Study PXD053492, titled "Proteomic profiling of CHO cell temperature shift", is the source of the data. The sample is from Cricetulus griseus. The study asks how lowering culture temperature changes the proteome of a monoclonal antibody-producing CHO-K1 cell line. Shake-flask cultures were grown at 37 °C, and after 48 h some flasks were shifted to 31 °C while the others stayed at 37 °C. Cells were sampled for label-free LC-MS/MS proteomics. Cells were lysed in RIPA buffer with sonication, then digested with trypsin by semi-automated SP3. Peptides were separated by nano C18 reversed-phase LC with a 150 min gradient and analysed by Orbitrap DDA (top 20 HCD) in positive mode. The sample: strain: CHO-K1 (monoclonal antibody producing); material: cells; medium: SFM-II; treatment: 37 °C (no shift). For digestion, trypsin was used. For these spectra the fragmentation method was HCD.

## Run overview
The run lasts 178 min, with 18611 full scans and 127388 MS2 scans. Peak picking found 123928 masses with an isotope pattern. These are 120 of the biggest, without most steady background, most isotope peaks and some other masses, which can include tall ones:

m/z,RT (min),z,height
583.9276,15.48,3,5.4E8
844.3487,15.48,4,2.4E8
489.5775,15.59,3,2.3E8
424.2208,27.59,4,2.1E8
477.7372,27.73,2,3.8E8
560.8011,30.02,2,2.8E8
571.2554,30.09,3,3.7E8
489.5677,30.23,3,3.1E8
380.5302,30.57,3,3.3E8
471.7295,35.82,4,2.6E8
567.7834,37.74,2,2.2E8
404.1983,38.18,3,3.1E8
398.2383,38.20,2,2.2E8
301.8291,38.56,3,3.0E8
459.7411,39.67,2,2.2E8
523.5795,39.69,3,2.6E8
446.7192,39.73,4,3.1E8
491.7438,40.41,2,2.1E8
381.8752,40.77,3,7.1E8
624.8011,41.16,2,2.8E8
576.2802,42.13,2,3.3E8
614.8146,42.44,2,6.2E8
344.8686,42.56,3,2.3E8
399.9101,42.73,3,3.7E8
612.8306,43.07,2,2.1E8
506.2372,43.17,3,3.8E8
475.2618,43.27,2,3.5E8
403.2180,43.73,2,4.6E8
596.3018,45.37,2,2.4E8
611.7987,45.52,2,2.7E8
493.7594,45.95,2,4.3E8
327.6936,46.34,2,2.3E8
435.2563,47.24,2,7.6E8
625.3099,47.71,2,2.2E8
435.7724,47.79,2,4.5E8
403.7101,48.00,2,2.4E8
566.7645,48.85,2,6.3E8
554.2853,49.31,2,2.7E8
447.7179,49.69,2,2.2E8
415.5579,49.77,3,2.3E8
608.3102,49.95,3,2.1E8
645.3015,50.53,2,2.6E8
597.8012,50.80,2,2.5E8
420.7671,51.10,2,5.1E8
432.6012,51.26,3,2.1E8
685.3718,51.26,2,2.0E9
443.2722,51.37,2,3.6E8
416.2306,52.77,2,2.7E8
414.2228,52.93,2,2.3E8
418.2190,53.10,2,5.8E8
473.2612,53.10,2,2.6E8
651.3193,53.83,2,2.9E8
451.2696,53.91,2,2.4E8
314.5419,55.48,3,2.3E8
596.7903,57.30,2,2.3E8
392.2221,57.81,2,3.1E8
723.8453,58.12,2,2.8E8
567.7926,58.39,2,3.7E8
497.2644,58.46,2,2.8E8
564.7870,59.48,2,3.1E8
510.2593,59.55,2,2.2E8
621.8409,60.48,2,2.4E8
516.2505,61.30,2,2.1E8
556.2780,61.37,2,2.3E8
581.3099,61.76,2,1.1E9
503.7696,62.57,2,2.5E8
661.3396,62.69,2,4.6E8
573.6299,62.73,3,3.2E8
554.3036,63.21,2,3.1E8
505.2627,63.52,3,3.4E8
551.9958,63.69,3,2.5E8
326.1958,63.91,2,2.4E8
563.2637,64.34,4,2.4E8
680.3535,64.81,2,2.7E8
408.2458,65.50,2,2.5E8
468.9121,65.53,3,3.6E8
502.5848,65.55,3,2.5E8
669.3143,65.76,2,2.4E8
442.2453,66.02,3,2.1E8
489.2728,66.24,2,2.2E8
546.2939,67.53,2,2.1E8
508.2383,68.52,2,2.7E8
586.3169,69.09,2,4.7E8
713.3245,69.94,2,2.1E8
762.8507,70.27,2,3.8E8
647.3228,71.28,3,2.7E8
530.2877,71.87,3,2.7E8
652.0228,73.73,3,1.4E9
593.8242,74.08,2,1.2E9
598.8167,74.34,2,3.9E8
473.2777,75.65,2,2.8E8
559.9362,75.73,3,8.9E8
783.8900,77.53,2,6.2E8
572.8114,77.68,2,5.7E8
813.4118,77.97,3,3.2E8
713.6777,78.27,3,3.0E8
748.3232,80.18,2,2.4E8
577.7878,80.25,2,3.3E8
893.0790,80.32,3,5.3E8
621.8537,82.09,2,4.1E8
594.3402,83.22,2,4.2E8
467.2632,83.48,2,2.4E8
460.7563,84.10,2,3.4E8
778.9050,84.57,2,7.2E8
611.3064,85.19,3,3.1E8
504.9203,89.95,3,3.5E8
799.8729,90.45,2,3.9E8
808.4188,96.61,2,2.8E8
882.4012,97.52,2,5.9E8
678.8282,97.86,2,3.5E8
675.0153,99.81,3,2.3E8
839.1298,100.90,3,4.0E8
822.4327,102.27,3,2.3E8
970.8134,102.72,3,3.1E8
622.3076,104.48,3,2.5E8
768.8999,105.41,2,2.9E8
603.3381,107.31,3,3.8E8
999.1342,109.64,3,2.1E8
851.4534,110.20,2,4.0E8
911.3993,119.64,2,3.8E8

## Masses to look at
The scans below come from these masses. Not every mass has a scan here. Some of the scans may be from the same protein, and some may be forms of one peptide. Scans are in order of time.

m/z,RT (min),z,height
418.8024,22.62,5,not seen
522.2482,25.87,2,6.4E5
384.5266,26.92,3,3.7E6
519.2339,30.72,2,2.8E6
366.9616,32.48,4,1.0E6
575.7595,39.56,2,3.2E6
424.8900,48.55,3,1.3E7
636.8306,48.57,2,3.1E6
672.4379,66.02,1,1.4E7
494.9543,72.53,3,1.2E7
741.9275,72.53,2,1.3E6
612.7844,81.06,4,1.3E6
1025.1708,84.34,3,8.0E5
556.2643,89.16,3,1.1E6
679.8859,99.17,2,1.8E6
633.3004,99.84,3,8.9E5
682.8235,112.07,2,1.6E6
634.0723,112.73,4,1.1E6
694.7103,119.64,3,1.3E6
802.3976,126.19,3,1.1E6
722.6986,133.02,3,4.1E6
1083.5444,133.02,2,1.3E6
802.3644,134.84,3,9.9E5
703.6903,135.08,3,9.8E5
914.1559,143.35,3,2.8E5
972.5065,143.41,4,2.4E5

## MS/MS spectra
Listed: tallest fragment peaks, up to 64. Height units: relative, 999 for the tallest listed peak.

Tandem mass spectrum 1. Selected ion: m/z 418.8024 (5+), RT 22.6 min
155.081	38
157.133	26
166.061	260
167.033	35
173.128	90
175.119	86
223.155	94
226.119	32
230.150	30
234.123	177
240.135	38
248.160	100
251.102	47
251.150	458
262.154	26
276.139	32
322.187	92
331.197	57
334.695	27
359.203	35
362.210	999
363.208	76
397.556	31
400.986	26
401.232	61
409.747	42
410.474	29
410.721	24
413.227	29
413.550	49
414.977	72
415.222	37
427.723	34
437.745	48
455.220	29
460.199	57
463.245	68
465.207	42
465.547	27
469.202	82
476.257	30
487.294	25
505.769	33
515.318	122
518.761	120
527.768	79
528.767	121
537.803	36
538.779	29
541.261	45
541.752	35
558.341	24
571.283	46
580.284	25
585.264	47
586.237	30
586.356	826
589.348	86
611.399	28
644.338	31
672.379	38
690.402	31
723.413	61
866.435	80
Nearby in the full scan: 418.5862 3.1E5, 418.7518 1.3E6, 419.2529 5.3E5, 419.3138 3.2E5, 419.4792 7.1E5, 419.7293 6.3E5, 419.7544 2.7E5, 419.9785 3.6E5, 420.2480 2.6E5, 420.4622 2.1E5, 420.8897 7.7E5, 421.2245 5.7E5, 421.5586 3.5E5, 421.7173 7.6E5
Proposed peptide: NKHPDEDTVEAEGHEVKR
Certainty: 0.90
From: Serine/threonine-protein phosphatase 4 regulatory subunit 2 isoform X2 (Ppp4r2, A0A9J7GKL7)
Fragment annotation: 175.119 [y1]; 334.695 [y5²⁺]; 363.208 [y6²⁺]; 427.723 [y7²⁺]; 463.245 [y8²⁺]; 527.768 [y9²⁺]; 469.202 [b8²⁺]; 518.761 [y9-H2O²⁺]; 226.119 [b2-NH3]; 460.199 [b8-H2O²⁺]
Probable second peptide in the scan: IHAGPITK/2 at m/z 418.75, with 248.160 [y2]; 251.150 [b2]; 322.187 [b3]; 476.257 [b5]; 515.318 [y5]; 586.356 [y6]; 589.348 [b6]; 723.413 [y7]

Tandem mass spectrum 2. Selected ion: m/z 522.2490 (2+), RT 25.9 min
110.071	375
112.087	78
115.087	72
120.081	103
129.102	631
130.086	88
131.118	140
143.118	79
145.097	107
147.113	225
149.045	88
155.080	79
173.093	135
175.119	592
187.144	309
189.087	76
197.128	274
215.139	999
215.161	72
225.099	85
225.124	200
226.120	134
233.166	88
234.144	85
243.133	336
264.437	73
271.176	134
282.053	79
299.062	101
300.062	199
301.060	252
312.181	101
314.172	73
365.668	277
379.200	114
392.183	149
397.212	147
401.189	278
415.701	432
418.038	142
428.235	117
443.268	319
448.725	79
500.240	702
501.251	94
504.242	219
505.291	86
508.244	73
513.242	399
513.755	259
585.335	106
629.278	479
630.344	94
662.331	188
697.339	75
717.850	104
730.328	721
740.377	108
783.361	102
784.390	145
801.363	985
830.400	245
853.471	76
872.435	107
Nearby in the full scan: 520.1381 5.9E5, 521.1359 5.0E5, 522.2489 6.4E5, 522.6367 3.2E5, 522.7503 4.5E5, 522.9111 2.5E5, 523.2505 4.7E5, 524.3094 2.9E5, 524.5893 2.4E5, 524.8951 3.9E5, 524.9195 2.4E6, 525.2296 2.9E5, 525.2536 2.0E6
Proposed peptide: ELATEGMHR
Certainty: 0.99
From: Leucine--tRNA ligase, cytoplasmic (Lars1, A0A9J7JD54)
Fragment annotation: 175.119 [y1]; 312.181 [y2]; 500.240 [y4]; 629.278 [y5]; 730.328 [y6]; 365.668 [y6²⁺]; 801.363 [y7]; 401.189 [y7²⁺]; 243.133 [b2]; 314.172 [b3]; 783.361 [y7-H2O]; 392.183 [y7-H2O²⁺]; 448.725 [y8-H2O²⁺]; 225.124 [b2-H2O]; 397.212 [b4-H2O]; 215.139 [a2]; 513.242 [precursor-H2O²⁺]; 145.097 [int(AT-CO)]; 155.080 [int(AT-H2O)]; 173.093 [int(AT)]; 110.071 [imm. H]; 112.087 [imm. R-NH3]

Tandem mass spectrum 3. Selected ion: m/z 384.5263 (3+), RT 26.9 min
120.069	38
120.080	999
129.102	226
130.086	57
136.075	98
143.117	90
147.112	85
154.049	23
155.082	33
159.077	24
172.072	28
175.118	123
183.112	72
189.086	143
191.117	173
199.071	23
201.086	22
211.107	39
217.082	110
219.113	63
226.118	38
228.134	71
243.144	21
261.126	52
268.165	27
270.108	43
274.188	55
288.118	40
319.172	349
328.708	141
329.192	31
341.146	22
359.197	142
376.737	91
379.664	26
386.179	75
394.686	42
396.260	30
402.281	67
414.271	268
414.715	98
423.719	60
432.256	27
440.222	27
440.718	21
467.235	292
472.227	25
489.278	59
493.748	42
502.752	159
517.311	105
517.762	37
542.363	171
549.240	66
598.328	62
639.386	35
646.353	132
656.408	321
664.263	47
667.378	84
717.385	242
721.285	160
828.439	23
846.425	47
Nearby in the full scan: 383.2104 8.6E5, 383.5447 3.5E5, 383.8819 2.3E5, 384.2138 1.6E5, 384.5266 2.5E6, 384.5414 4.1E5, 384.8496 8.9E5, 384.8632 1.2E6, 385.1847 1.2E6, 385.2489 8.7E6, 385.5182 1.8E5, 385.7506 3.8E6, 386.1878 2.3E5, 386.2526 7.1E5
Proposed peptide: FASEAEDKVR
Certainty: 0.99
From: Leucine--tRNA ligase, cytoplasmic (Lars1, A0A9J7JD54)
Fragment annotation: 175.118 [y1]; 274.188 [y2]; 402.281 [y3]; 517.311 [y4]; 646.353 [y5]; 717.385 [y6]; 359.197 [y6²⁺]; 846.425 [y7]; 423.719 [y7²⁺]; 467.235 [y8²⁺]; 502.752 [y9²⁺]; 219.113 [b2]; 414.715 [y7-H2O²⁺]; 493.748 [y9-H2O²⁺]; 191.117 [a2]; 159.077 [int(AS)]; 189.086 [int(SE-CO)]; 199.071 [int(SE-H2O)]; 201.086 [int(EA)]; 217.082 [int(SE)]; 270.108 [int(ASE-H2O)]; 288.118 [int(ASE)]; 120.080 [imm. F]
Probable second peptide in the scan: GRGDYDGIGSR/3 at m/z 384.85, with 319.172 [y3]; 386.179 [b4]; 432.256 [y4]; 489.278 [y5]; 549.240 [b5]; 721.285 [b7]

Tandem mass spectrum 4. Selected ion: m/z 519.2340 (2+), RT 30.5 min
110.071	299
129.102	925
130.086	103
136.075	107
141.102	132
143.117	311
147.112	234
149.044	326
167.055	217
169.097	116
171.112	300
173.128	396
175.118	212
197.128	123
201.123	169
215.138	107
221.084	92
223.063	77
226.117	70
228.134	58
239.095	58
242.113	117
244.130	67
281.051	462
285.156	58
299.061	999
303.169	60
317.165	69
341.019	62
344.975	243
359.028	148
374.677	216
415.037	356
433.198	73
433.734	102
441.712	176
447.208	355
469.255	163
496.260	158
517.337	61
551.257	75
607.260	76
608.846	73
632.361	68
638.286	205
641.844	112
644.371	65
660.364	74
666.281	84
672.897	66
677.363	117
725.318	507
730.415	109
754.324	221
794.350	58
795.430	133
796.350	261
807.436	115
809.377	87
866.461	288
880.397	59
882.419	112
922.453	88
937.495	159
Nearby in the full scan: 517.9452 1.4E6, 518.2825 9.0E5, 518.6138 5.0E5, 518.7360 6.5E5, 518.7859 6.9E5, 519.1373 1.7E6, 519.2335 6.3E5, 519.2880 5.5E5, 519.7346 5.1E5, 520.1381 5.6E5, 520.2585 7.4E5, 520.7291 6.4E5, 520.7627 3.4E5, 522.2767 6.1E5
Proposed peptide: SGPASSFNDR
Certainty: 0.90
From: Leucine--tRNA ligase, cytoplasmic (Lars1, A0A9J7JD54)
Fragment annotation: 175.118 [y1]; 551.257 [y4]; 638.286 [y5]; 725.318 [y6]; 796.350 [y7]; 447.208 [y8²⁺]; 242.113 [b3]

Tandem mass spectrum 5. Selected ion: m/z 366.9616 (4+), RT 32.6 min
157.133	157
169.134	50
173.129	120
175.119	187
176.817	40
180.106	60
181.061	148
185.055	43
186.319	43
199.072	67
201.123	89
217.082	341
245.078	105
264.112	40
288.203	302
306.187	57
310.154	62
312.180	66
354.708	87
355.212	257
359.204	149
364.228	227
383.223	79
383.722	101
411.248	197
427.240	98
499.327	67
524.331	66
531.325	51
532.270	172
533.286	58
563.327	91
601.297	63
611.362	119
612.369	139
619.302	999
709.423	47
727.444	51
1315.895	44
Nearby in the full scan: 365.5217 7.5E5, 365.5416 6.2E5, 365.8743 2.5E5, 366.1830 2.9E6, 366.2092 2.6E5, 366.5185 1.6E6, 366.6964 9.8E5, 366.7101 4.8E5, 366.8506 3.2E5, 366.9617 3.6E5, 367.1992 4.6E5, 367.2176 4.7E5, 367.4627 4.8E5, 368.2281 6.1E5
Proposed peptide: QGPLHMLRDKLR as its M+1 isotope
Certainty: 0.80
Fragment annotation: 175.119 [y1]; 288.203 [y2]; 531.325 [y4]; 533.286 [b5]

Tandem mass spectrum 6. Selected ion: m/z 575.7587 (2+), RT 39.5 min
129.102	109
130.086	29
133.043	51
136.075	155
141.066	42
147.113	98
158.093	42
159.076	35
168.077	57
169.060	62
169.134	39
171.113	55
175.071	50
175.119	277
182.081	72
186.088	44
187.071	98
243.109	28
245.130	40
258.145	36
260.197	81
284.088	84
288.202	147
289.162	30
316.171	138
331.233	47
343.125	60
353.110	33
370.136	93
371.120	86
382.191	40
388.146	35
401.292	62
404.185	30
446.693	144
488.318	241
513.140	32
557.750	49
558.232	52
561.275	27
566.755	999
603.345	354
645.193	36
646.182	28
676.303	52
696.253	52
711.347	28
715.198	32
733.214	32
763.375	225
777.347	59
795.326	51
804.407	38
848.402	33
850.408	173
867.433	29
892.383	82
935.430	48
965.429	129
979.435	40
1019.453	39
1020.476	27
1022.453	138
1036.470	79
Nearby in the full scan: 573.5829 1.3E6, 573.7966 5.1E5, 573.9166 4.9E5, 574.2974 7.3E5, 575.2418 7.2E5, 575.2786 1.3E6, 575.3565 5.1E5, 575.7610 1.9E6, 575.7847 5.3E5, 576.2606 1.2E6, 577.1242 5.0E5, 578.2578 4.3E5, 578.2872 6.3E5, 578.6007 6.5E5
Proposed peptide: QGDSC[Carbamidomethyl]DSIIR
Certainty: 0.99
From: Leucine--tRNA ligase, cytoplasmic (Lars1, A0A9J7JD54)
Fragment annotation: 175.119 [y1]; 288.202 [y2]; 488.318 [y4]; 603.345 [y5]; 763.375 [y6]; 382.191 [y6²⁺]; 850.408 [y7]; 965.429 [y8]; 1022.453 [y9]; 186.088 [b2]; 388.146 [b4]; 168.077 [b2-H2O]; 169.060 [b2-NH3]; 284.088 [b3-NH3]; 370.136 [b4-H2O]; 371.120 [b4-NH3]; 645.193 [b6-H2O]; 646.182 [b6-NH3]; 733.214 [b7-NH3]; 158.093 [a2]; 566.755 [precursor-H2O²⁺]; 133.043 [imm. C(cam)]

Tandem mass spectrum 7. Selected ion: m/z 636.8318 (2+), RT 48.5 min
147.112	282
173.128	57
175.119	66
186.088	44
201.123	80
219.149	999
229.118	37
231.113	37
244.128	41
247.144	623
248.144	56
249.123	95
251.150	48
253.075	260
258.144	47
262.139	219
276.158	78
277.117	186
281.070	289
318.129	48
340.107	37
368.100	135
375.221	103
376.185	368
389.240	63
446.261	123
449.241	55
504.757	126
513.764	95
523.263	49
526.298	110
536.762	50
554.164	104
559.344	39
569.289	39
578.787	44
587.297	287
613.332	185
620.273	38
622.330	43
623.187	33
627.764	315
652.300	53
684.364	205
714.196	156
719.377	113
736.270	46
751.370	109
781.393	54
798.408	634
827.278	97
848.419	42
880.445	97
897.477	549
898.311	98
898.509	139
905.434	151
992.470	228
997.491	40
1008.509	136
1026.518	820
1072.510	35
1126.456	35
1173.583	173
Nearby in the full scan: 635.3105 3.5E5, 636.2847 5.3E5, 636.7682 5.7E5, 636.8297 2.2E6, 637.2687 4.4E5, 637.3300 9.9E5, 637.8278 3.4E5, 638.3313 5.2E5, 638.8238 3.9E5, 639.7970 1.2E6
Proposed peptide: VFEVNASHLEK
Certainty: 0.99
From: Leucine--tRNA ligase, cytoplasmic (Lars1, A0A9J7JD54)
Fragment annotation: 147.112 [y1]; 276.158 [y2]; 389.240 [y3]; 526.298 [y4]; 613.332 [y5]; 684.364 [y6]; 798.408 [y7]; 897.477 [y8]; 449.241 [y8²⁺]; 1026.518 [y9]; 513.764 [y9²⁺]; 1173.583 [y10]; 587.297 [y10²⁺]; 247.144 [b2]; 376.185 [b3]; 258.144 [y2-H2O]; 880.445 [y8-NH3]; 1008.509 [y9-H2O]; 504.757 [y9-H2O²⁺]; 578.787 [y10-NH3²⁺]; 219.149 [a2]; 186.088 [int(NA)]; 201.123 [int(EV-CO)]; 229.118 [int(EV)]; 249.123 [int(FE-CO)]; 251.150 [int(HL)]; 277.117 [int(FE)]

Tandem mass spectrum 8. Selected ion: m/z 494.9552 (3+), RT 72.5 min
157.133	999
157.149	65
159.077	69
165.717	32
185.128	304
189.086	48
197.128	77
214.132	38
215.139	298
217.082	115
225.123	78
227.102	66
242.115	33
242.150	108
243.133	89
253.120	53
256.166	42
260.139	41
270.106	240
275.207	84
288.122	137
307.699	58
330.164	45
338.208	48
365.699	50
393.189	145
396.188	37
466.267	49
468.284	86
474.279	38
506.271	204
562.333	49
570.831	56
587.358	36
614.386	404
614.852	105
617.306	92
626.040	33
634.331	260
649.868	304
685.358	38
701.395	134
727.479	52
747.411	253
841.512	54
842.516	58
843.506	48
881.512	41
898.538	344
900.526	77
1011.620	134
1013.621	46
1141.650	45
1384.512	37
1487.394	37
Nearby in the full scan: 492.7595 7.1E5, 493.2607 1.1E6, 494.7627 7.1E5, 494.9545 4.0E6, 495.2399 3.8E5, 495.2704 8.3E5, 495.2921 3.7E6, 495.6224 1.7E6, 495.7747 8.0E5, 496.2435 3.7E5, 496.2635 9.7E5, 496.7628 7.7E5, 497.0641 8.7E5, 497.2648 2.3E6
Proposed peptide: AIASELGNLPELKK
Certainty: 0.99
From: Leucine--tRNA ligase, cytoplasmic (Lars1, A0A9J7JD54)
Fragment annotation: 275.207 [y2]; 614.386 [y5]; 307.699 [y5²⁺]; 841.512 [y7]; 898.538 [y8]; 1011.620 [y9]; 570.831 [y10²⁺]; 649.868 [y12²⁺]; 185.128 [b2]; 256.166 [b3]; 881.512 [y8-NH3]; 157.133 [a2]; 159.077 [int(AS)]; 189.086 [int(SE-CO)]; 215.139 [int(EL-CO)]; 217.082 [int(SE)]; 225.123 [int(EL-H2O)]; 227.102 [int(PE)]; 243.133 [int(EL)]; 330.164 [int(SEL)]; 468.284 [int(PELK)]; 842.516 [y7+i]

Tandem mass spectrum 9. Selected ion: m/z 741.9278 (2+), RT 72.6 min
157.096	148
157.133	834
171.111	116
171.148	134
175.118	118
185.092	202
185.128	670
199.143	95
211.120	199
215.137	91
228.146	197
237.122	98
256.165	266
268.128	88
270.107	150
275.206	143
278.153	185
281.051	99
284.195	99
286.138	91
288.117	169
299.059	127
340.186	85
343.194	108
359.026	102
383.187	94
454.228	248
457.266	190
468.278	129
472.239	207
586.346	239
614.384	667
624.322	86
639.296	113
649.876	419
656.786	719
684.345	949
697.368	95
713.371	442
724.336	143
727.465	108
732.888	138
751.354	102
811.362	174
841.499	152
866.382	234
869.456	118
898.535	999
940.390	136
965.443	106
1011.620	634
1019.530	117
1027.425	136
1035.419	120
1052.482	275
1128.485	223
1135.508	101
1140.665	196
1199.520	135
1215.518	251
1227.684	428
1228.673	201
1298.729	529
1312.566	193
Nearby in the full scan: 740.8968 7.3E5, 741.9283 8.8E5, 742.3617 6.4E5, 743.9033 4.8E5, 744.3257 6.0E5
Same neutral mass as scan 8, in a different charge state and at about the same time. The peaks in common include that scan's b2, b3, y2, y5, y7, y8, y9 and y12²⁺.
Proposed peptide: AIASELGNLPELKK
Certainty: 0.99
From: Leucine--tRNA ligase, cytoplasmic (Lars1, A0A9J7JD54)
Fragment annotation: 275.206 [y2]; 614.384 [y5]; 727.465 [y6]; 841.499 [y7]; 898.535 [y8]; 1011.620 [y9]; 1140.665 [y10]; 1227.684 [y11]; 1298.729 [y12]; 649.876 [y12²⁺]; 185.128 [b2]; 256.165 [b3]; 343.194 [b4]; 472.239 [b5]; 869.456 [b9]; 454.228 [b5-H2O]; 157.133 [a2]; 171.111 [int(LG)]; 270.107 [int(ASE-H2O)]; 288.117 [int(ASE)]; 340.186 [int(LPE)]; 468.278 [int(PELK)]

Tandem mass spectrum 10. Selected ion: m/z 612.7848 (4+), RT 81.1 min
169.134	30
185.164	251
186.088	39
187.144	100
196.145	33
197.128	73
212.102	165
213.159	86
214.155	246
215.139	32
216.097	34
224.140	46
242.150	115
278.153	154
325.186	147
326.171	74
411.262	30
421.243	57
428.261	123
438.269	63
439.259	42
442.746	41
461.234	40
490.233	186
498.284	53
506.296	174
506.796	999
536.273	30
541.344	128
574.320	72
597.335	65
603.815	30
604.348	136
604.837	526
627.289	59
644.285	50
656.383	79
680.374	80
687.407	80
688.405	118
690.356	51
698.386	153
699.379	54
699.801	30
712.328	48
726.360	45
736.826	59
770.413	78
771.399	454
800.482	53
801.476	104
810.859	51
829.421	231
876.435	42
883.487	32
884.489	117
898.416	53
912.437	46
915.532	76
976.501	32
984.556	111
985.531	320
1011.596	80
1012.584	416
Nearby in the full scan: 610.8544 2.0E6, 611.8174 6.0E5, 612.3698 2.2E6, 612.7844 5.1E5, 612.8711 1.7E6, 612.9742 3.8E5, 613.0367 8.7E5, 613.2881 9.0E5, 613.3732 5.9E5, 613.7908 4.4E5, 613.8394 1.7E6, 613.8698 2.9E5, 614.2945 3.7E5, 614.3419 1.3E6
Proposed peptide: TLRPETMFGQTNC[Carbamidomethyl]WVHPDMK
Certainty: 0.99
From: Leucine--tRNA ligase, cytoplasmic (Lars1, A0A9J7JD54)
Fragment annotation: 278.153 [y2]; 490.233 [y4]; 627.289 [y5]; 726.360 [y6]; 912.437 [y7]; 644.285 [y10²⁺]; 736.826 [y12²⁺]; 215.139 [b2]; 597.335 [b5]; 698.386 [b6]; 829.421 [b7]; 976.501 [b8]; 699.801 [y11-NH3²⁺]; 197.128 [b2-H2O]; 680.374 [b6-H2O]; 187.144 [a2]

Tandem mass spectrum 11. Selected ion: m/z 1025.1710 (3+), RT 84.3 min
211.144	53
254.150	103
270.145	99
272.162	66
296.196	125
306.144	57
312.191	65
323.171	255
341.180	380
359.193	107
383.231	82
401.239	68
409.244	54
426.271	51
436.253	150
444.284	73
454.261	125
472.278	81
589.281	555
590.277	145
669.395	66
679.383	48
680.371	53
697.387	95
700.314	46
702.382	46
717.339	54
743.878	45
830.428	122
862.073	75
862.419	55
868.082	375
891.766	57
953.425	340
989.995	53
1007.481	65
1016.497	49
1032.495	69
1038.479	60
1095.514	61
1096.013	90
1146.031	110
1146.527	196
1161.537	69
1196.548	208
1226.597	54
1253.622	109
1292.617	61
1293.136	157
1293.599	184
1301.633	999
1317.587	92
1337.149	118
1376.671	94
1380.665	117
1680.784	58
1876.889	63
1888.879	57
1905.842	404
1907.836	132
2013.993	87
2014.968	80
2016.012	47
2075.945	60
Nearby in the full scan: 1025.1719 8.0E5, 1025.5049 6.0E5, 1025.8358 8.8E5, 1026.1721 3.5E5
Proposed peptide: LSLSAPLTTNGLPESTDSKESDLQPSEEK
Certainty: 0.99
From: Serine/threonine-protein phosphatase 4 regulatory subunit 2 isoform X2 (Ppp4r2, A0A9J7GKL7)
Fragment annotation: 589.281 [y5]; 717.339 [y6]; 830.428 [y7]; 1032.495 [y9]; 1161.537 [y10]; 1376.671 [y12]; 1905.842 [y17]; 953.425 [y17²⁺]; 2075.945 [y19]; 1038.479 [y19²⁺]; 1095.514 [y20²⁺]; 1146.031 [y21²⁺]; 1196.548 [y22²⁺]; 1301.633 [y24²⁺]; 1337.149 [y25²⁺]; 1380.665 [y26²⁺]; 401.239 [b4]; 472.278 [b5]; 700.314 [y6-NH3]; 1292.617 [y24-H2O²⁺]; 296.196 [b3-H2O]; 383.231 [b4-H2O]; 454.261 [b5-H2O]; 444.284 [a5]; 211.144 [int(PL)]; 254.150 [int(LSA-H2O)]; 272.162 [int(LSA)]; 312.191 [int(PLT)]; 359.193 [int(SLSA)]; 1096.013 [y20²⁺+i]; 1146.527 [y21²⁺+i]

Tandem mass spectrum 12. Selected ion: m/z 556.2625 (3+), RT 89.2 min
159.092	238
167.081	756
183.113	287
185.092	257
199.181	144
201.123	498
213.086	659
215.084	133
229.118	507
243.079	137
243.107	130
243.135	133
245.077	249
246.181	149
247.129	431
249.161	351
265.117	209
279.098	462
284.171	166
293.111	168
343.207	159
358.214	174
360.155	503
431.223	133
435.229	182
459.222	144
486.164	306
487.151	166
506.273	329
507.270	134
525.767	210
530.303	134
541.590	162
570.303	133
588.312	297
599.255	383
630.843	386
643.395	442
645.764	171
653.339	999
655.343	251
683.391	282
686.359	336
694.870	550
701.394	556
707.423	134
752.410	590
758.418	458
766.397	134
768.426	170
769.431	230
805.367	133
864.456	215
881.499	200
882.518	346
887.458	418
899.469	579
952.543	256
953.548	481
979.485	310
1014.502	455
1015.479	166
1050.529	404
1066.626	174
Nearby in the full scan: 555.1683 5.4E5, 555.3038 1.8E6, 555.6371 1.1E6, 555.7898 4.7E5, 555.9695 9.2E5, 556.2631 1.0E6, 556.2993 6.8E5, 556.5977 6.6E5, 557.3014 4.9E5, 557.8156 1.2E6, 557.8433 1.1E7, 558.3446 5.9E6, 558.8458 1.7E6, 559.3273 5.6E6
Proposed peptide: QMEDLYEDFHIVK
Certainty: 0.90
From: ATPase Asna1 (Get3, G3HCW3)
Fragment annotation: 246.181 [y2]; 643.395 [y5]; 758.418 [y6]; 887.458 [y7]; 1050.529 [y8]; 525.767 [y8²⁺]; 435.229 [y7-H2O²⁺]; 243.079 [b2-NH3]; 486.164 [b4-H2O]; 487.151 [b4-NH3]; 599.255 [b5-H2O]; 645.764 [b10-H2O²⁺]

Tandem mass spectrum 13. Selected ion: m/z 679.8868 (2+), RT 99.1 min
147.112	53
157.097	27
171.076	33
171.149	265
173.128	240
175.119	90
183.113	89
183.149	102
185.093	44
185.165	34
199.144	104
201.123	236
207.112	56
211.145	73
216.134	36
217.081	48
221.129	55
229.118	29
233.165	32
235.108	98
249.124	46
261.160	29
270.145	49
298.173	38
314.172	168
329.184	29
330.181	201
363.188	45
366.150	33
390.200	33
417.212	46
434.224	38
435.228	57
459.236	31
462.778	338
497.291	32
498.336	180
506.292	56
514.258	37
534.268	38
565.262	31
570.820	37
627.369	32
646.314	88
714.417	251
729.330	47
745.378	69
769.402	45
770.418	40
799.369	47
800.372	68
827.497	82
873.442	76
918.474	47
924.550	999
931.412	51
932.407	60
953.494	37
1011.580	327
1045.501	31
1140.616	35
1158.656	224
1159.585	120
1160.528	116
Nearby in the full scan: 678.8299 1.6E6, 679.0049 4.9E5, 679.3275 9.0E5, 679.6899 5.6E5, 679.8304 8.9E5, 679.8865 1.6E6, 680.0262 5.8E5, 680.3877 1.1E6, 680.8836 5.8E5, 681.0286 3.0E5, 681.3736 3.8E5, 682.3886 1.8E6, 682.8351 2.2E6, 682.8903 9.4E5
Proposed peptide: VTFSPLSEPLLR
Certainty: 0.99
From: N-acetylserotonin O-methyltransferase-like protein (A0A8C2LRH6)
Fragment annotation: 175.119 [y1]; 498.336 [y4]; 714.417 [y6]; 827.497 [y7]; 924.550 [y8]; 462.778 [y8²⁺]; 1011.580 [y9]; 506.292 [y9²⁺]; 1158.656 [y10]; 201.123 [b2]; 435.228 [b4]; 497.291 [y9-H2O²⁺]; 570.820 [y10-H2O²⁺]; 183.113 [b2-H2O]; 330.181 [b3-H2O]; 417.212 [b4-H2O]; 173.128 [a2]; 157.097 [int(SP-CO)]; 183.149 [int(PL-CO)]; 185.093 [int(SP)]; 207.112 [int(FS-CO)]; 211.145 [int(PL)]; 217.081 [int(SE)]; 221.129 [int(TF-CO)]; 235.108 [int(FS)]; 249.124 [int(TF)]; 298.173 [int(SPL)]
Probable second peptide in the scan: VVDLMAYMASKE/2 at m/z 678.83, with 199.144 [b2]; 314.172 [b3]; 363.188 [y3]; 434.224 [y4]; 565.262 [y5]; 799.369 [y7]

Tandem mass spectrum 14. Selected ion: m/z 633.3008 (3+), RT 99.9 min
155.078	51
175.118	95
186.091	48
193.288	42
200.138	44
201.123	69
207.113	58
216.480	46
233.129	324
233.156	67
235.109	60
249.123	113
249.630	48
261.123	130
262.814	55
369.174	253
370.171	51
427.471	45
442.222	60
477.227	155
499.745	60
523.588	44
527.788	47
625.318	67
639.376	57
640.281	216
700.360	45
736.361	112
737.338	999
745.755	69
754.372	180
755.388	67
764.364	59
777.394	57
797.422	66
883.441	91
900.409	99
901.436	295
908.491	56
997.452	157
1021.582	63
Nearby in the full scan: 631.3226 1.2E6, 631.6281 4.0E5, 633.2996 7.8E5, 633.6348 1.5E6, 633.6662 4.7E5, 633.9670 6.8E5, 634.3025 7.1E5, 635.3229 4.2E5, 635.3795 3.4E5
Proposed peptide: DKYFVTFPYPYMNGR
Certainty: 0.99
From: Leucine--tRNA ligase, cytoplasmic (Lars1, A0A9J7JD54)
Fragment annotation: 175.118 [y1]; 477.227 [y4]; 640.281 [y5]; 737.338 [y6]; 369.174 [y6²⁺]; 900.409 [y7]; 997.452 [y8]; 754.372 [b6]; 901.436 [b7]; 499.745 [b8²⁺]; 736.361 [b6-H2O]; 883.441 [b7-H2O]; 442.222 [b7-H2O²⁺]; 201.123 [int(VT)]; 233.129 [int(PY-CO)]; 249.123 [int(TF)]; 261.123 [int(PY)]

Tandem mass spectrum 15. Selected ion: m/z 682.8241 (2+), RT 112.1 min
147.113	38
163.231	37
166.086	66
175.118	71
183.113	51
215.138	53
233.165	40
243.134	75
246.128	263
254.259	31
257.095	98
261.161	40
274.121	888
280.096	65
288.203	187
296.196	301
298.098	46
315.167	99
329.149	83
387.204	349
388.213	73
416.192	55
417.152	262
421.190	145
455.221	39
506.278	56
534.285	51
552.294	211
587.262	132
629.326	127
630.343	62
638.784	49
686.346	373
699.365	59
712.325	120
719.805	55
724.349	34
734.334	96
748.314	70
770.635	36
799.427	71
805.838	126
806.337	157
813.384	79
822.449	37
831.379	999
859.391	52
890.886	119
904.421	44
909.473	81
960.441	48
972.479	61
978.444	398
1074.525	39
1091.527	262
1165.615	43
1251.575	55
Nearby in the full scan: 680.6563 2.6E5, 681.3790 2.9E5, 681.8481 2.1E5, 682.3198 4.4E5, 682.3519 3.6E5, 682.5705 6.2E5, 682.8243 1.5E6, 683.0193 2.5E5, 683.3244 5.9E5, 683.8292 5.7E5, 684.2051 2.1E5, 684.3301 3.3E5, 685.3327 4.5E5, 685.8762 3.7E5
Proposed peptide: IC[Carbamidomethyl]LFPFGLHC[Carbamidomethyl]T
Certainty: 0.99
From: Leucine--tRNA ligase, cytoplasmic (Lars1, A0A9J7JD54)
Fragment annotation: 280.096 [y2]; 417.152 [y3]; 587.262 [y5]; 734.334 [y6]; 831.379 [y7]; 416.192 [y7²⁺]; 978.444 [y8]; 1091.527 [y9]; 1251.575 [y10]; 274.121 [b2]; 387.204 [b3]; 960.441 [y8-H2O]; 534.285 [b9-H2O²⁺]; 246.128 [a2]; 233.165 [int(LF-CO)]; 261.161 [int(LF)]; 298.098 [int(HC[Carbamidomethyl])]; 421.190 [int(C[Carbamidomethyl]LF)]; 552.294 [int(PFGLH)]; 712.325 [int(PFGLHC[Carbamidomethyl])]

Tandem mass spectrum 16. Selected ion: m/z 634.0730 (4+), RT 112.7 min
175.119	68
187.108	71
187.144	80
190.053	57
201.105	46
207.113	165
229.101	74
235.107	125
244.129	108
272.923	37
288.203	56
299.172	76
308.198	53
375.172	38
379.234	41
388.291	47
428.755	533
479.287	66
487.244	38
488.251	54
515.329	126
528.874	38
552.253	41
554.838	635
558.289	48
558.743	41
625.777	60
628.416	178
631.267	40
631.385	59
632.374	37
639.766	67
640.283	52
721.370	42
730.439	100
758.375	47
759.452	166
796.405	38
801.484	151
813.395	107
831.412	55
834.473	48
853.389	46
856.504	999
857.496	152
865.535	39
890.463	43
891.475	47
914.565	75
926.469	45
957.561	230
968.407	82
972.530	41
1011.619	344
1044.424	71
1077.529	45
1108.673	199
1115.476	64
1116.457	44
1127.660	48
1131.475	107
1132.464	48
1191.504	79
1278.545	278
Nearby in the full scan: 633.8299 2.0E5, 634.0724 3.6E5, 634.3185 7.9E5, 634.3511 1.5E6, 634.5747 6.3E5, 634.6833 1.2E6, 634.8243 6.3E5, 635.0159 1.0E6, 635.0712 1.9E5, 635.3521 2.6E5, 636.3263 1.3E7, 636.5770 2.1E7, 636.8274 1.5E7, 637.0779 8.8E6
Proposed peptide: FSEAEHWLDYFPPLAVQDLKK
Certainty: 0.99
From: Leucine--tRNA ligase, cytoplasmic (Lars1, A0A9J7JD54)
Fragment annotation: 388.291 [y3]; 730.439 [y6]; 801.484 [y7]; 914.565 [y8]; 1011.619 [y9]; 1108.673 [y10]; 554.838 [y10²⁺]; 235.107 [b2]; 1115.476 [b9]; 1278.545 [b10]; 639.766 [b10²⁺]; 207.113 [a2]; 299.172 [int(AVQ)]; 308.198 [int(PPL)]; 379.234 [int(PPLA)]; 552.253 [int(HWLD)]
Probable second peptide in the scan: SVGMIAGGTGITPMLQVIR/3 at m/z 634.35, with 175.119 [y1]; 187.108 [b2]; 244.129 [b3]; 288.203 [y2]; 375.172 [b4]; 488.251 [b5]; 515.329 [y4]; 628.416 [y5]; 759.452 [y6]; 856.504 [y7]; 1127.660 [y10]

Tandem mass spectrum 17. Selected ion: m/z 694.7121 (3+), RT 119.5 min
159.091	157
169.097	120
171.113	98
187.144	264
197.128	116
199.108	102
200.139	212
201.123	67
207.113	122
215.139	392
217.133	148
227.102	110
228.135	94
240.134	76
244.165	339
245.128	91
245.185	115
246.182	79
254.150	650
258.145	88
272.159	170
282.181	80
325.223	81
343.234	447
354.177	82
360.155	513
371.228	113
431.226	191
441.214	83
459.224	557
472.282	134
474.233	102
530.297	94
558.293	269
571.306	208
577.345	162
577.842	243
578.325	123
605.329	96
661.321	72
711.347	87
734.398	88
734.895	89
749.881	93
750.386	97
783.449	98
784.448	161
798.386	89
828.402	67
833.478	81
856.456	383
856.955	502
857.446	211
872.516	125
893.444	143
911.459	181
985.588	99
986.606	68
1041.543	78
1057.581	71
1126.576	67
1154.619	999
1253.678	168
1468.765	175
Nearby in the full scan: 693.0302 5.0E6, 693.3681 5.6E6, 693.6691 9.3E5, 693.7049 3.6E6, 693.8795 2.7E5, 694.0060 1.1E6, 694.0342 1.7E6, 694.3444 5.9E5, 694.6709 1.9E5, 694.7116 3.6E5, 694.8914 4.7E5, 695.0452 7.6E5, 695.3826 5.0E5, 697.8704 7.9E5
Proposed peptide: LTGVPFDVVPSHFLESLPK
Certainty: 0.99
From: N-acetylserotonin O-methyltransferase-like protein (A0A8C2LRH6)
Fragment annotation: 244.165 [y2]; 833.478 [y7]; 1154.619 [y10]; 1253.678 [y11]; 734.398 [y13²⁺]; 856.456 [y15²⁺]; 215.139 [b2]; 272.159 [b3]; 371.228 [b4]; 197.128 [b2-H2O]; 254.150 [b3-H2O]; 187.144 [a2]; 343.234 [a4]; 240.134 [int(TGV-H2O)]; 258.145 [int(TGV)]; 360.155 [int(PFD)]; 459.224 [int(VPFD)]; 558.293 [int(PFDVV)]; 711.347 [int(PSHFLE)]; 734.895 [y13²⁺+i]; 856.955 [y15²⁺+i]

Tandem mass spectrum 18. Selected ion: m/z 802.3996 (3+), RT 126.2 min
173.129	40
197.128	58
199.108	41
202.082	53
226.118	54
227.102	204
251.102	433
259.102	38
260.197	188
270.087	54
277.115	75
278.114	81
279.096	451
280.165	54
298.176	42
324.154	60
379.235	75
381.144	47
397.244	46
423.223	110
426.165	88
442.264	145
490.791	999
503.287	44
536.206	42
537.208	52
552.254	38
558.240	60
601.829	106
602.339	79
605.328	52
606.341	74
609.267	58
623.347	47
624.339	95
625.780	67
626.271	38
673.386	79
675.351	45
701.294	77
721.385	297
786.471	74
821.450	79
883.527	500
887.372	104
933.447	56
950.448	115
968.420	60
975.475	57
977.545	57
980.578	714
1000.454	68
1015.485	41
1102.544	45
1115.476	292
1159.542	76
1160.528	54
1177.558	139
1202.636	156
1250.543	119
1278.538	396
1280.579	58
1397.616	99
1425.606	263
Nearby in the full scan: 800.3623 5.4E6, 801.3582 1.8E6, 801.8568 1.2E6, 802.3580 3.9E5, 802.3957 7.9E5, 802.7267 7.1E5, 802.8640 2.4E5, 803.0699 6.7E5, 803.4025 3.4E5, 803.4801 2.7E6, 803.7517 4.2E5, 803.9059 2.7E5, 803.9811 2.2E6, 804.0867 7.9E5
Compared with scan 16, the neutral mass is about 128.09 Da lighter. Shared peaks include that scan's b9 and b10. Shifted by that mass: scan 16's y3 to 260.197 (y2 here), y6 to 602.339 (y5 here), y7 to 673.386 (y6 here), y8 to 786.471 (y7 here), y9 to 883.527 (y8 here).
Proposed peptide: FSEAEHWLDYFPPLAVQDLK
Certainty: 0.99
From: Leucine--tRNA ligase, cytoplasmic (Lars1, A0A9J7JD54)
Fragment annotation: 260.197 [y2]; 503.287 [y4]; 602.339 [y5]; 673.386 [y6]; 786.471 [y7]; 883.527 [y8]; 442.264 [y8²⁺]; 980.578 [y9]; 490.791 [y9²⁺]; 701.294 [b6]; 887.372 [b7]; 1000.454 [b8]; 1115.476 [b9]; 558.240 [b9²⁺]; 1278.538 [b10]; 1425.606 [b11]; 1250.543 [a10]; 1397.616 [a11]; 251.102 [int(DY-CO)]; 279.096 [int(DY)]; 379.235 [int(PPLA)]; 426.165 [int(DYF)]; 552.254 [int(HWLD)]

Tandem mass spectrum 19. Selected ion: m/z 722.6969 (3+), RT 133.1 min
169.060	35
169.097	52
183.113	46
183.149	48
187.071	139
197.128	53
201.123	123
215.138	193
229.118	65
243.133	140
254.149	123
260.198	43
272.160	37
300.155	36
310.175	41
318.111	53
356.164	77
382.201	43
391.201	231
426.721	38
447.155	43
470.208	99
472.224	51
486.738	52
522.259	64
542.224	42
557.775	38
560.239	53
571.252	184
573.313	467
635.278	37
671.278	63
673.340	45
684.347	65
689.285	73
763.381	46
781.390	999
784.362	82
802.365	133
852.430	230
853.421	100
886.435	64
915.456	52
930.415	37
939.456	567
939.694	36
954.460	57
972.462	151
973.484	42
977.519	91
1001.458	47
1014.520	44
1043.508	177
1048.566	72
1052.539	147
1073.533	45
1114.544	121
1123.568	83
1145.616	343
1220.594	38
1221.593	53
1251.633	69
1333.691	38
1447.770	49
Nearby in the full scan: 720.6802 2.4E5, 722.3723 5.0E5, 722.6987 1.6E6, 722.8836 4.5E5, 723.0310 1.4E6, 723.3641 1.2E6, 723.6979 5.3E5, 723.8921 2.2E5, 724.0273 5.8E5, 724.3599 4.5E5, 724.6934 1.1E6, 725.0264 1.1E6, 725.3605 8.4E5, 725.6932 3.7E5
Proposed peptide: ELMGEEILGAALSAPLTC[Carbamidomethyl]YK
Certainty: 0.99
From: Leucine--tRNA ligase, cytoplasmic (Lars1, A0A9J7JD54)
Fragment annotation: 310.175 [y2]; 470.208 [y3]; 571.252 [y4]; 684.347 [y5]; 781.390 [y6]; 391.201 [y6²⁺]; 852.430 [y7]; 426.721 [y7²⁺]; 939.456 [y8]; 1052.539 [y9]; 1123.568 [y10]; 1251.633 [y12]; 243.133 [b2]; 560.239 [b5]; 689.285 [b6]; 802.365 [b7]; 915.456 [b8]; 972.462 [b9]; 1043.508 [b10]; 1114.544 [b11]; 763.381 [y6-H2O]; 382.201 [y6-H2O²⁺]; 356.164 [b3-H2O]; 542.224 [b5-H2O]; 671.278 [b6-H2O]; 784.362 [b7-H2O]; 954.460 [b9-H2O]; 215.138 [a2]; 169.060 [int(GE-H2O)]; 169.097 [int(AP)]; 183.113 [int(LS-H2O)]; 187.071 [int(GE)]; 201.123 [int(LS)]; 254.149 [int(ALS-H2O)]; 272.160 [int(ALS)]; 318.111 [int(MGE)]; 447.155 [int(MGEE)]; 472.224 [int(PLTC[Carbamidomethyl])]

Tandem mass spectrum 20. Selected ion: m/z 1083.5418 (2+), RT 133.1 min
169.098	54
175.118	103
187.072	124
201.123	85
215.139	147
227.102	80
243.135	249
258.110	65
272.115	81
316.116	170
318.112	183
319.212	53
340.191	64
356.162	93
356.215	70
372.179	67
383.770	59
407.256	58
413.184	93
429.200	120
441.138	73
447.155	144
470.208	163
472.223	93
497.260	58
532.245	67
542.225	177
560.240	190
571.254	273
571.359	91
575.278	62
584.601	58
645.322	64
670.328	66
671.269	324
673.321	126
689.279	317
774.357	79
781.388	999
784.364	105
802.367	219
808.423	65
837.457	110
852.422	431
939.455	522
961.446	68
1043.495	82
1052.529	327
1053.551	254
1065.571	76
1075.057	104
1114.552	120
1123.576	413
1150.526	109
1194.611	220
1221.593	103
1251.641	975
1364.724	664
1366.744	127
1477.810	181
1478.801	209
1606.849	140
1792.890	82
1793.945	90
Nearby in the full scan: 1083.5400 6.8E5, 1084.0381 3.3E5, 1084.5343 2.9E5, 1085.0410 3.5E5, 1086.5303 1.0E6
Same neutral mass as scan 19, at another charge and at about the same time. Recurring here: scan 19's y3, y4, y6, y7, y8, y9, y10 and y12.
Proposed peptide: ELMGEEILGAALSAPLTC[Carbamidomethyl]YK
Certainty: 0.99
From: Leucine--tRNA ligase, cytoplasmic (Lars1, A0A9J7JD54)
Fragment annotation: 470.208 [y3]; 571.254 [y4]; 781.388 [y6]; 852.422 [y7]; 939.455 [y8]; 1052.529 [y9]; 1123.576 [y10]; 1194.611 [y11]; 1251.641 [y12]; 1364.724 [y13]; 1477.810 [y14]; 1606.849 [y15]; 1792.890 [y17]; 243.135 [b2]; 560.240 [b5]; 689.279 [b6]; 802.367 [b7]; 1043.495 [b10]; 1114.552 [b11]; 356.162 [b3-H2O]; 413.184 [b4-H2O]; 542.225 [b5-H2O]; 671.269 [b6-H2O]; 784.364 [b7-H2O]; 215.139 [a2]; 532.245 [a5]; 169.098 [int(AP)]; 187.072 [int(GE)]; 201.123 [int(LS)]; 316.116 [int(GEE)]; 318.112 [int(MGE)]; 356.215 [int(EIL)]; 372.179 [int(EEI)]; 429.200 [int(GEEI)]; 447.155 [int(MGEE)]; 472.223 [int(PLTC[Carbamidomethyl])]; 1478.801 [y14+i]

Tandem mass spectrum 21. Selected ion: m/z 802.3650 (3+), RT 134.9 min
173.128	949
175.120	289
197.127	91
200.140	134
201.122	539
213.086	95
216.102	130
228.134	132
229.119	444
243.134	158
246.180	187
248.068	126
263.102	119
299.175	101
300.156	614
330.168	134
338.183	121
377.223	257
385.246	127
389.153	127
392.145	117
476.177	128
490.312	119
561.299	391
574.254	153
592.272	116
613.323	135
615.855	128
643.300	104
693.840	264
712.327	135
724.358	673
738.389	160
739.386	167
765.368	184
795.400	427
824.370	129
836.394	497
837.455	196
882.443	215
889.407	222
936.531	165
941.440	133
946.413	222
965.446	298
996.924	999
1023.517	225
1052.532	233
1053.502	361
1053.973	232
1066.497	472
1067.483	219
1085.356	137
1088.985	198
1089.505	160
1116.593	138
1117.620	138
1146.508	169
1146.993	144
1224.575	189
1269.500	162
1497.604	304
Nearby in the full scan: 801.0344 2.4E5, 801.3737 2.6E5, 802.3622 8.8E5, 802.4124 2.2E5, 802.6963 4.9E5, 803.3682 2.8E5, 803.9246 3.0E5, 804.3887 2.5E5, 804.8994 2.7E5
Proposed peptide: LDAITDEENDMLDLAYGLTDR and a sodium ion in place of a proton (+21.982 Da), position not fixed by the fragments
Certainty: 0.90
From: Adrenal ferredoxin (Fdx1, A0A8C2MP60)
Fragment annotation: 175.120 [y1]; 561.299 [y5]; 724.358 [y6]; 795.400 [y7]; 1023.517 [y9]; 824.370 [y14²⁺]; 946.413 [y16²⁺]; 996.924 [y17²⁺]; 1088.985 [y19²⁺]; 1146.508 [y20²⁺]; 229.119 [b2]; 300.156 [b3]; 1269.500 [b11]; 1497.604 [b13]; 201.122 [a2]
Probable second peptide in the scan: SIEDFLSC[Carbamidomethyl]LDSATEAC[Carbamidomethyl]DIMVK/3 at m/z 802.03, with 246.180 [y2]; 330.168 [b3]; 377.223 [y3]; 765.368 [y6]; 965.446 [y8]; 1066.497 [y9]

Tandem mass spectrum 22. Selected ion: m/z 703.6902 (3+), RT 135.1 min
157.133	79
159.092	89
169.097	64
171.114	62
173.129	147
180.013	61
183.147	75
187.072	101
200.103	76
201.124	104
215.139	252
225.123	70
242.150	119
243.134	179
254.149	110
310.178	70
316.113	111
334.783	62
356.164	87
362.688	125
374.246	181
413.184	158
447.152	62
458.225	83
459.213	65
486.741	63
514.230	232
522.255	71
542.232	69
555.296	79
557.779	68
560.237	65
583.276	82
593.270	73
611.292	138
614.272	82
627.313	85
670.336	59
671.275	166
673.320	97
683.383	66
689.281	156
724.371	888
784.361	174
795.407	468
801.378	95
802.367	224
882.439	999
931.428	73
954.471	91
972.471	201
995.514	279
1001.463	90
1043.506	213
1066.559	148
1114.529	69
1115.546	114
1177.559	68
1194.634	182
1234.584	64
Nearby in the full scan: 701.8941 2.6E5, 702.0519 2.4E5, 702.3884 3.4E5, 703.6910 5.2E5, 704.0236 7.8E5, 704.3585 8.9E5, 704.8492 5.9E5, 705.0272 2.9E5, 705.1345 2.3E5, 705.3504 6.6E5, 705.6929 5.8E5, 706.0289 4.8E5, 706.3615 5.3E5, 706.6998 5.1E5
Relative to scan 19, the neutral mass is about 57.02 Da lighter. Shared peaks include that scan's b2, b5, b6, b7, b9, b10, b11 and y2. Shifted by that mass, divided by the ion's charge: that scan's y3 to 413.184, y4 to 514.230, y5 to 627.313, y6 to 724.371, y6²⁺ to 362.688.
Proposed peptide: ELMGEEILGAALSAPLTCYK
Certainty: 0.99
From: Leucine--tRNA ligase, cytoplasmic (Lars1, A0A9J7JD54)
Fragment annotation: 310.178 [y2]; 413.184 [y3]; 514.230 [y4]; 627.313 [y5]; 724.371 [y6]; 362.688 [y6²⁺]; 795.407 [y7]; 882.439 [y8]; 995.514 [y9]; 1066.559 [y10]; 1194.634 [y12]; 243.134 [b2]; 560.237 [b5]; 689.281 [b6]; 802.367 [b7]; 972.471 [b9]; 1043.506 [b10]; 1114.529 [b11]; 225.123 [b2-H2O]; 356.164 [b3-H2O]; 542.232 [b5-H2O]; 671.275 [b6-H2O]; 784.361 [b7-H2O]; 954.471 [b9-H2O]; 215.139 [a2]; 169.097 [int(AP)]; 171.114 [int(LG)]; 173.129 [int(LS-CO)]; 187.072 [int(GE)]; 200.103 [int(GAA)]; 201.124 [int(LS)]; 242.150 [int(LGA)]; 316.113 [int(GEE)]; 447.152 [int(MGEE)]

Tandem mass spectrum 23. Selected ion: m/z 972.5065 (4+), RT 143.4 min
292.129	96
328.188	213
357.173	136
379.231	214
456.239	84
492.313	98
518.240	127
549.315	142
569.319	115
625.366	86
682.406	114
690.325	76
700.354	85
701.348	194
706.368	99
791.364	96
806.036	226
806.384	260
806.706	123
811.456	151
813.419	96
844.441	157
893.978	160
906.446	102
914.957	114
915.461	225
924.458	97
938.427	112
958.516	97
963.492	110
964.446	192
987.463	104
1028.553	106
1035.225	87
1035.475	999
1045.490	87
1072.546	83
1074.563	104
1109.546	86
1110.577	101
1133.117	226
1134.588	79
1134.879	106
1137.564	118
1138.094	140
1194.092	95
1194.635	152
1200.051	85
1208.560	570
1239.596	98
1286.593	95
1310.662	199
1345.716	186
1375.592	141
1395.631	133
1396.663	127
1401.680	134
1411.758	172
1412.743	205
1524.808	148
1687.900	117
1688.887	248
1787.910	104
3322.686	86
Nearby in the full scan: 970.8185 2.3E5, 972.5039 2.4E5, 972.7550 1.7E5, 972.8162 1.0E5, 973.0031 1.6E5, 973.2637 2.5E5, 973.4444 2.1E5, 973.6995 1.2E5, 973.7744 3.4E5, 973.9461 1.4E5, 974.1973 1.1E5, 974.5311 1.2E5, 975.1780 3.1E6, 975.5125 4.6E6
Proposed peptide: VLDLQLEFDEQAVLMENIVYLTNSLELEHIEVK
Certainty: 0.90
From: Leucine--tRNA ligase, cytoplasmic (Lars1, A0A9J7JD54)
Fragment annotation: 625.366 [y5]; 1310.662 [y11]; 1411.758 [y12]; 706.368 [y12²⁺]; 1524.808 [y13]; 1687.900 [y14]; 844.441 [y14²⁺]; 893.978 [y15²⁺]; 1137.564 [y19²⁺]; 328.188 [b3]; 569.319 [b5]; 682.406 [b6]; 811.456 [b7]; 958.516 [b8]; 1401.680 [b12]

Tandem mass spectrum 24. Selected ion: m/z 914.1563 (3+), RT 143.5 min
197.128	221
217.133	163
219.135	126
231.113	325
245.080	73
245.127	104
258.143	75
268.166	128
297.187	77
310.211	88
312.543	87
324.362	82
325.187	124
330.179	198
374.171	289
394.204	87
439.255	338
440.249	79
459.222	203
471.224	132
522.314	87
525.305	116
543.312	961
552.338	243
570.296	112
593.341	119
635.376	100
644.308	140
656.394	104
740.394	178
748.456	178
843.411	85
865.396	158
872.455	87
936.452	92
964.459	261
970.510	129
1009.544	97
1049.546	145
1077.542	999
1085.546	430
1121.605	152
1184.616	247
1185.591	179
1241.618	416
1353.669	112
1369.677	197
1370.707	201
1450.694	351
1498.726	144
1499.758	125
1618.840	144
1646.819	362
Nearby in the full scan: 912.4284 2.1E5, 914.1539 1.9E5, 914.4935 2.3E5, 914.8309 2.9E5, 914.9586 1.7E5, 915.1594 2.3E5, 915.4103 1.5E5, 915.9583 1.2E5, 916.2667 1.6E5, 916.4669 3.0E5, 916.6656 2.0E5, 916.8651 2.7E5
Proposed peptide: YGIRDEMVLPFEPVPVLEIPGIGSL
Certainty: 0.90
From: Leucine--tRNA ligase, cytoplasmic (Lars1, A0A9J7JD54)
Fragment annotation: 219.135 [y2]; 543.312 [y6]; 656.394 [y7]; 865.396 [b7]; 964.459 [b8]; 1077.542 [b9]; 1450.694 [b12]; 1646.819 [b14]; 872.455 [b15²⁺]; 258.143 [y3-H2O]; 525.305 [y6-H2O]; 1049.546 [a9]; 1618.840 [a14]; 268.166 [int(IPG)]; 310.211 [int(VLP)]; 325.187 [int(PGIG)]; 374.171 [int(PFE)]; 439.255 [int(PVLE)]; 471.224 [int(PFEP)]; 552.338 [int(PVLEI)]; 570.296 [int(PFEPV)]; 635.376 [int(PVPVLE)]

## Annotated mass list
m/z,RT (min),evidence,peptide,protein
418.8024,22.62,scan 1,NKHPDEDTVEAEGHEVKR,Ppp4r2
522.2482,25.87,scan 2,ELATEGMHR,Lars1
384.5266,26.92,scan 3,FASEAEDKVR,Lars1
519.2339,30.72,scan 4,SGPASSFNDR,Lars1
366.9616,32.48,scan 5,QGPLHMLRDKLR as its M+1 isotope (uncertain),-
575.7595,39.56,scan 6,QGDSC[Carbamidomethyl]DSIIR,Lars1
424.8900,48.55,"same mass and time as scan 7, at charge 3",VFEVNASHLEK,Lars1
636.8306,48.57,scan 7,VFEVNASHLEK,Lars1
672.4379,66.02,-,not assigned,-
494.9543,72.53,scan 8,AIASELGNLPELKK,Lars1
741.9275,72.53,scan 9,AIASELGNLPELKK,Lars1
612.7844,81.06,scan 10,TLRPETMFGQTNC[Carbamidomethyl]WVHPDMK,Lars1
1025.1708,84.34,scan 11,LSLSAPLTTNGLPESTDSKESDLQPSEEK,Ppp4r2
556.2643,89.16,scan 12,QMEDLYEDFHIVK,Get3
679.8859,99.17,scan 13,VTFSPLSEPLLR,N-acetylserotonin O-methyltransferase-like protein (A0A8C2LRH6)
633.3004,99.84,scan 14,DKYFVTFPYPYMNGR,Lars1
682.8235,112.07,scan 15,IC[Carbamidomethyl]LFPFGLHC[Carbamidomethyl]T,Lars1
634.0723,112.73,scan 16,FSEAEHWLDYFPPLAVQDLKK,Lars1
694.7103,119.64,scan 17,LTGVPFDVVPSHFLESLPK,N-acetylserotonin O-methyltransferase-like protein (A0A8C2LRH6)
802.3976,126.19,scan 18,FSEAEHWLDYFPPLAVQDLK,Lars1
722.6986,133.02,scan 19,ELMGEEILGAALSAPLTC[Carbamidomethyl]YK,Lars1
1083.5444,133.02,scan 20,ELMGEEILGAALSAPLTC[Carbamidomethyl]YK,Lars1
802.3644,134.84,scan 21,"LDAITDEENDMLDLAYGLTDR and a sodium ion in place of a proton (+21.982 Da), position not fixed by the fragments",Fdx1
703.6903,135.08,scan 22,ELMGEEILGAALSAPLTCYK,Lars1
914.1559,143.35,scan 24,YGIRDEMVLPFEPVPVLEIPGIGSL,Lars1
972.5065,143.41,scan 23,VLDLQLEFDEQAVLMENIVYLTNSLELEHIEVK,Lars1

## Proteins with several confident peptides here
- Scans 1 and 11: 2 peptides of Serine/threonine-protein phosphatase 4 regulatory subunit 2 isoform X2 (Ppp4r2, A0A9J7GKL7). These scans cover residues 183-211 and 231-248 of its 421 residues.
- Scans 2, 3, 4, 6, 7, 8, 9, 10, 14, 15, 16, 18, 19, 20, 22, 23 and 24: 14 peptides of Leucine--tRNA ligase, cytoplasmic (Lars1, A0A9J7JD54). These scans cover residues 29-39, 46-60, 85-95, 176-196, 295-314, 353-372, 418-442, 788-797, 839-847, 973-986, 1009-1051 and 1091-1100 of its 1178 residues.
- Scans 13 and 17: 2 peptides of N-acetylserotonin O-methyltransferase-like protein (A0A8C2LRH6). These scans cover residues 30-48 and 153-164 of its 228 residues.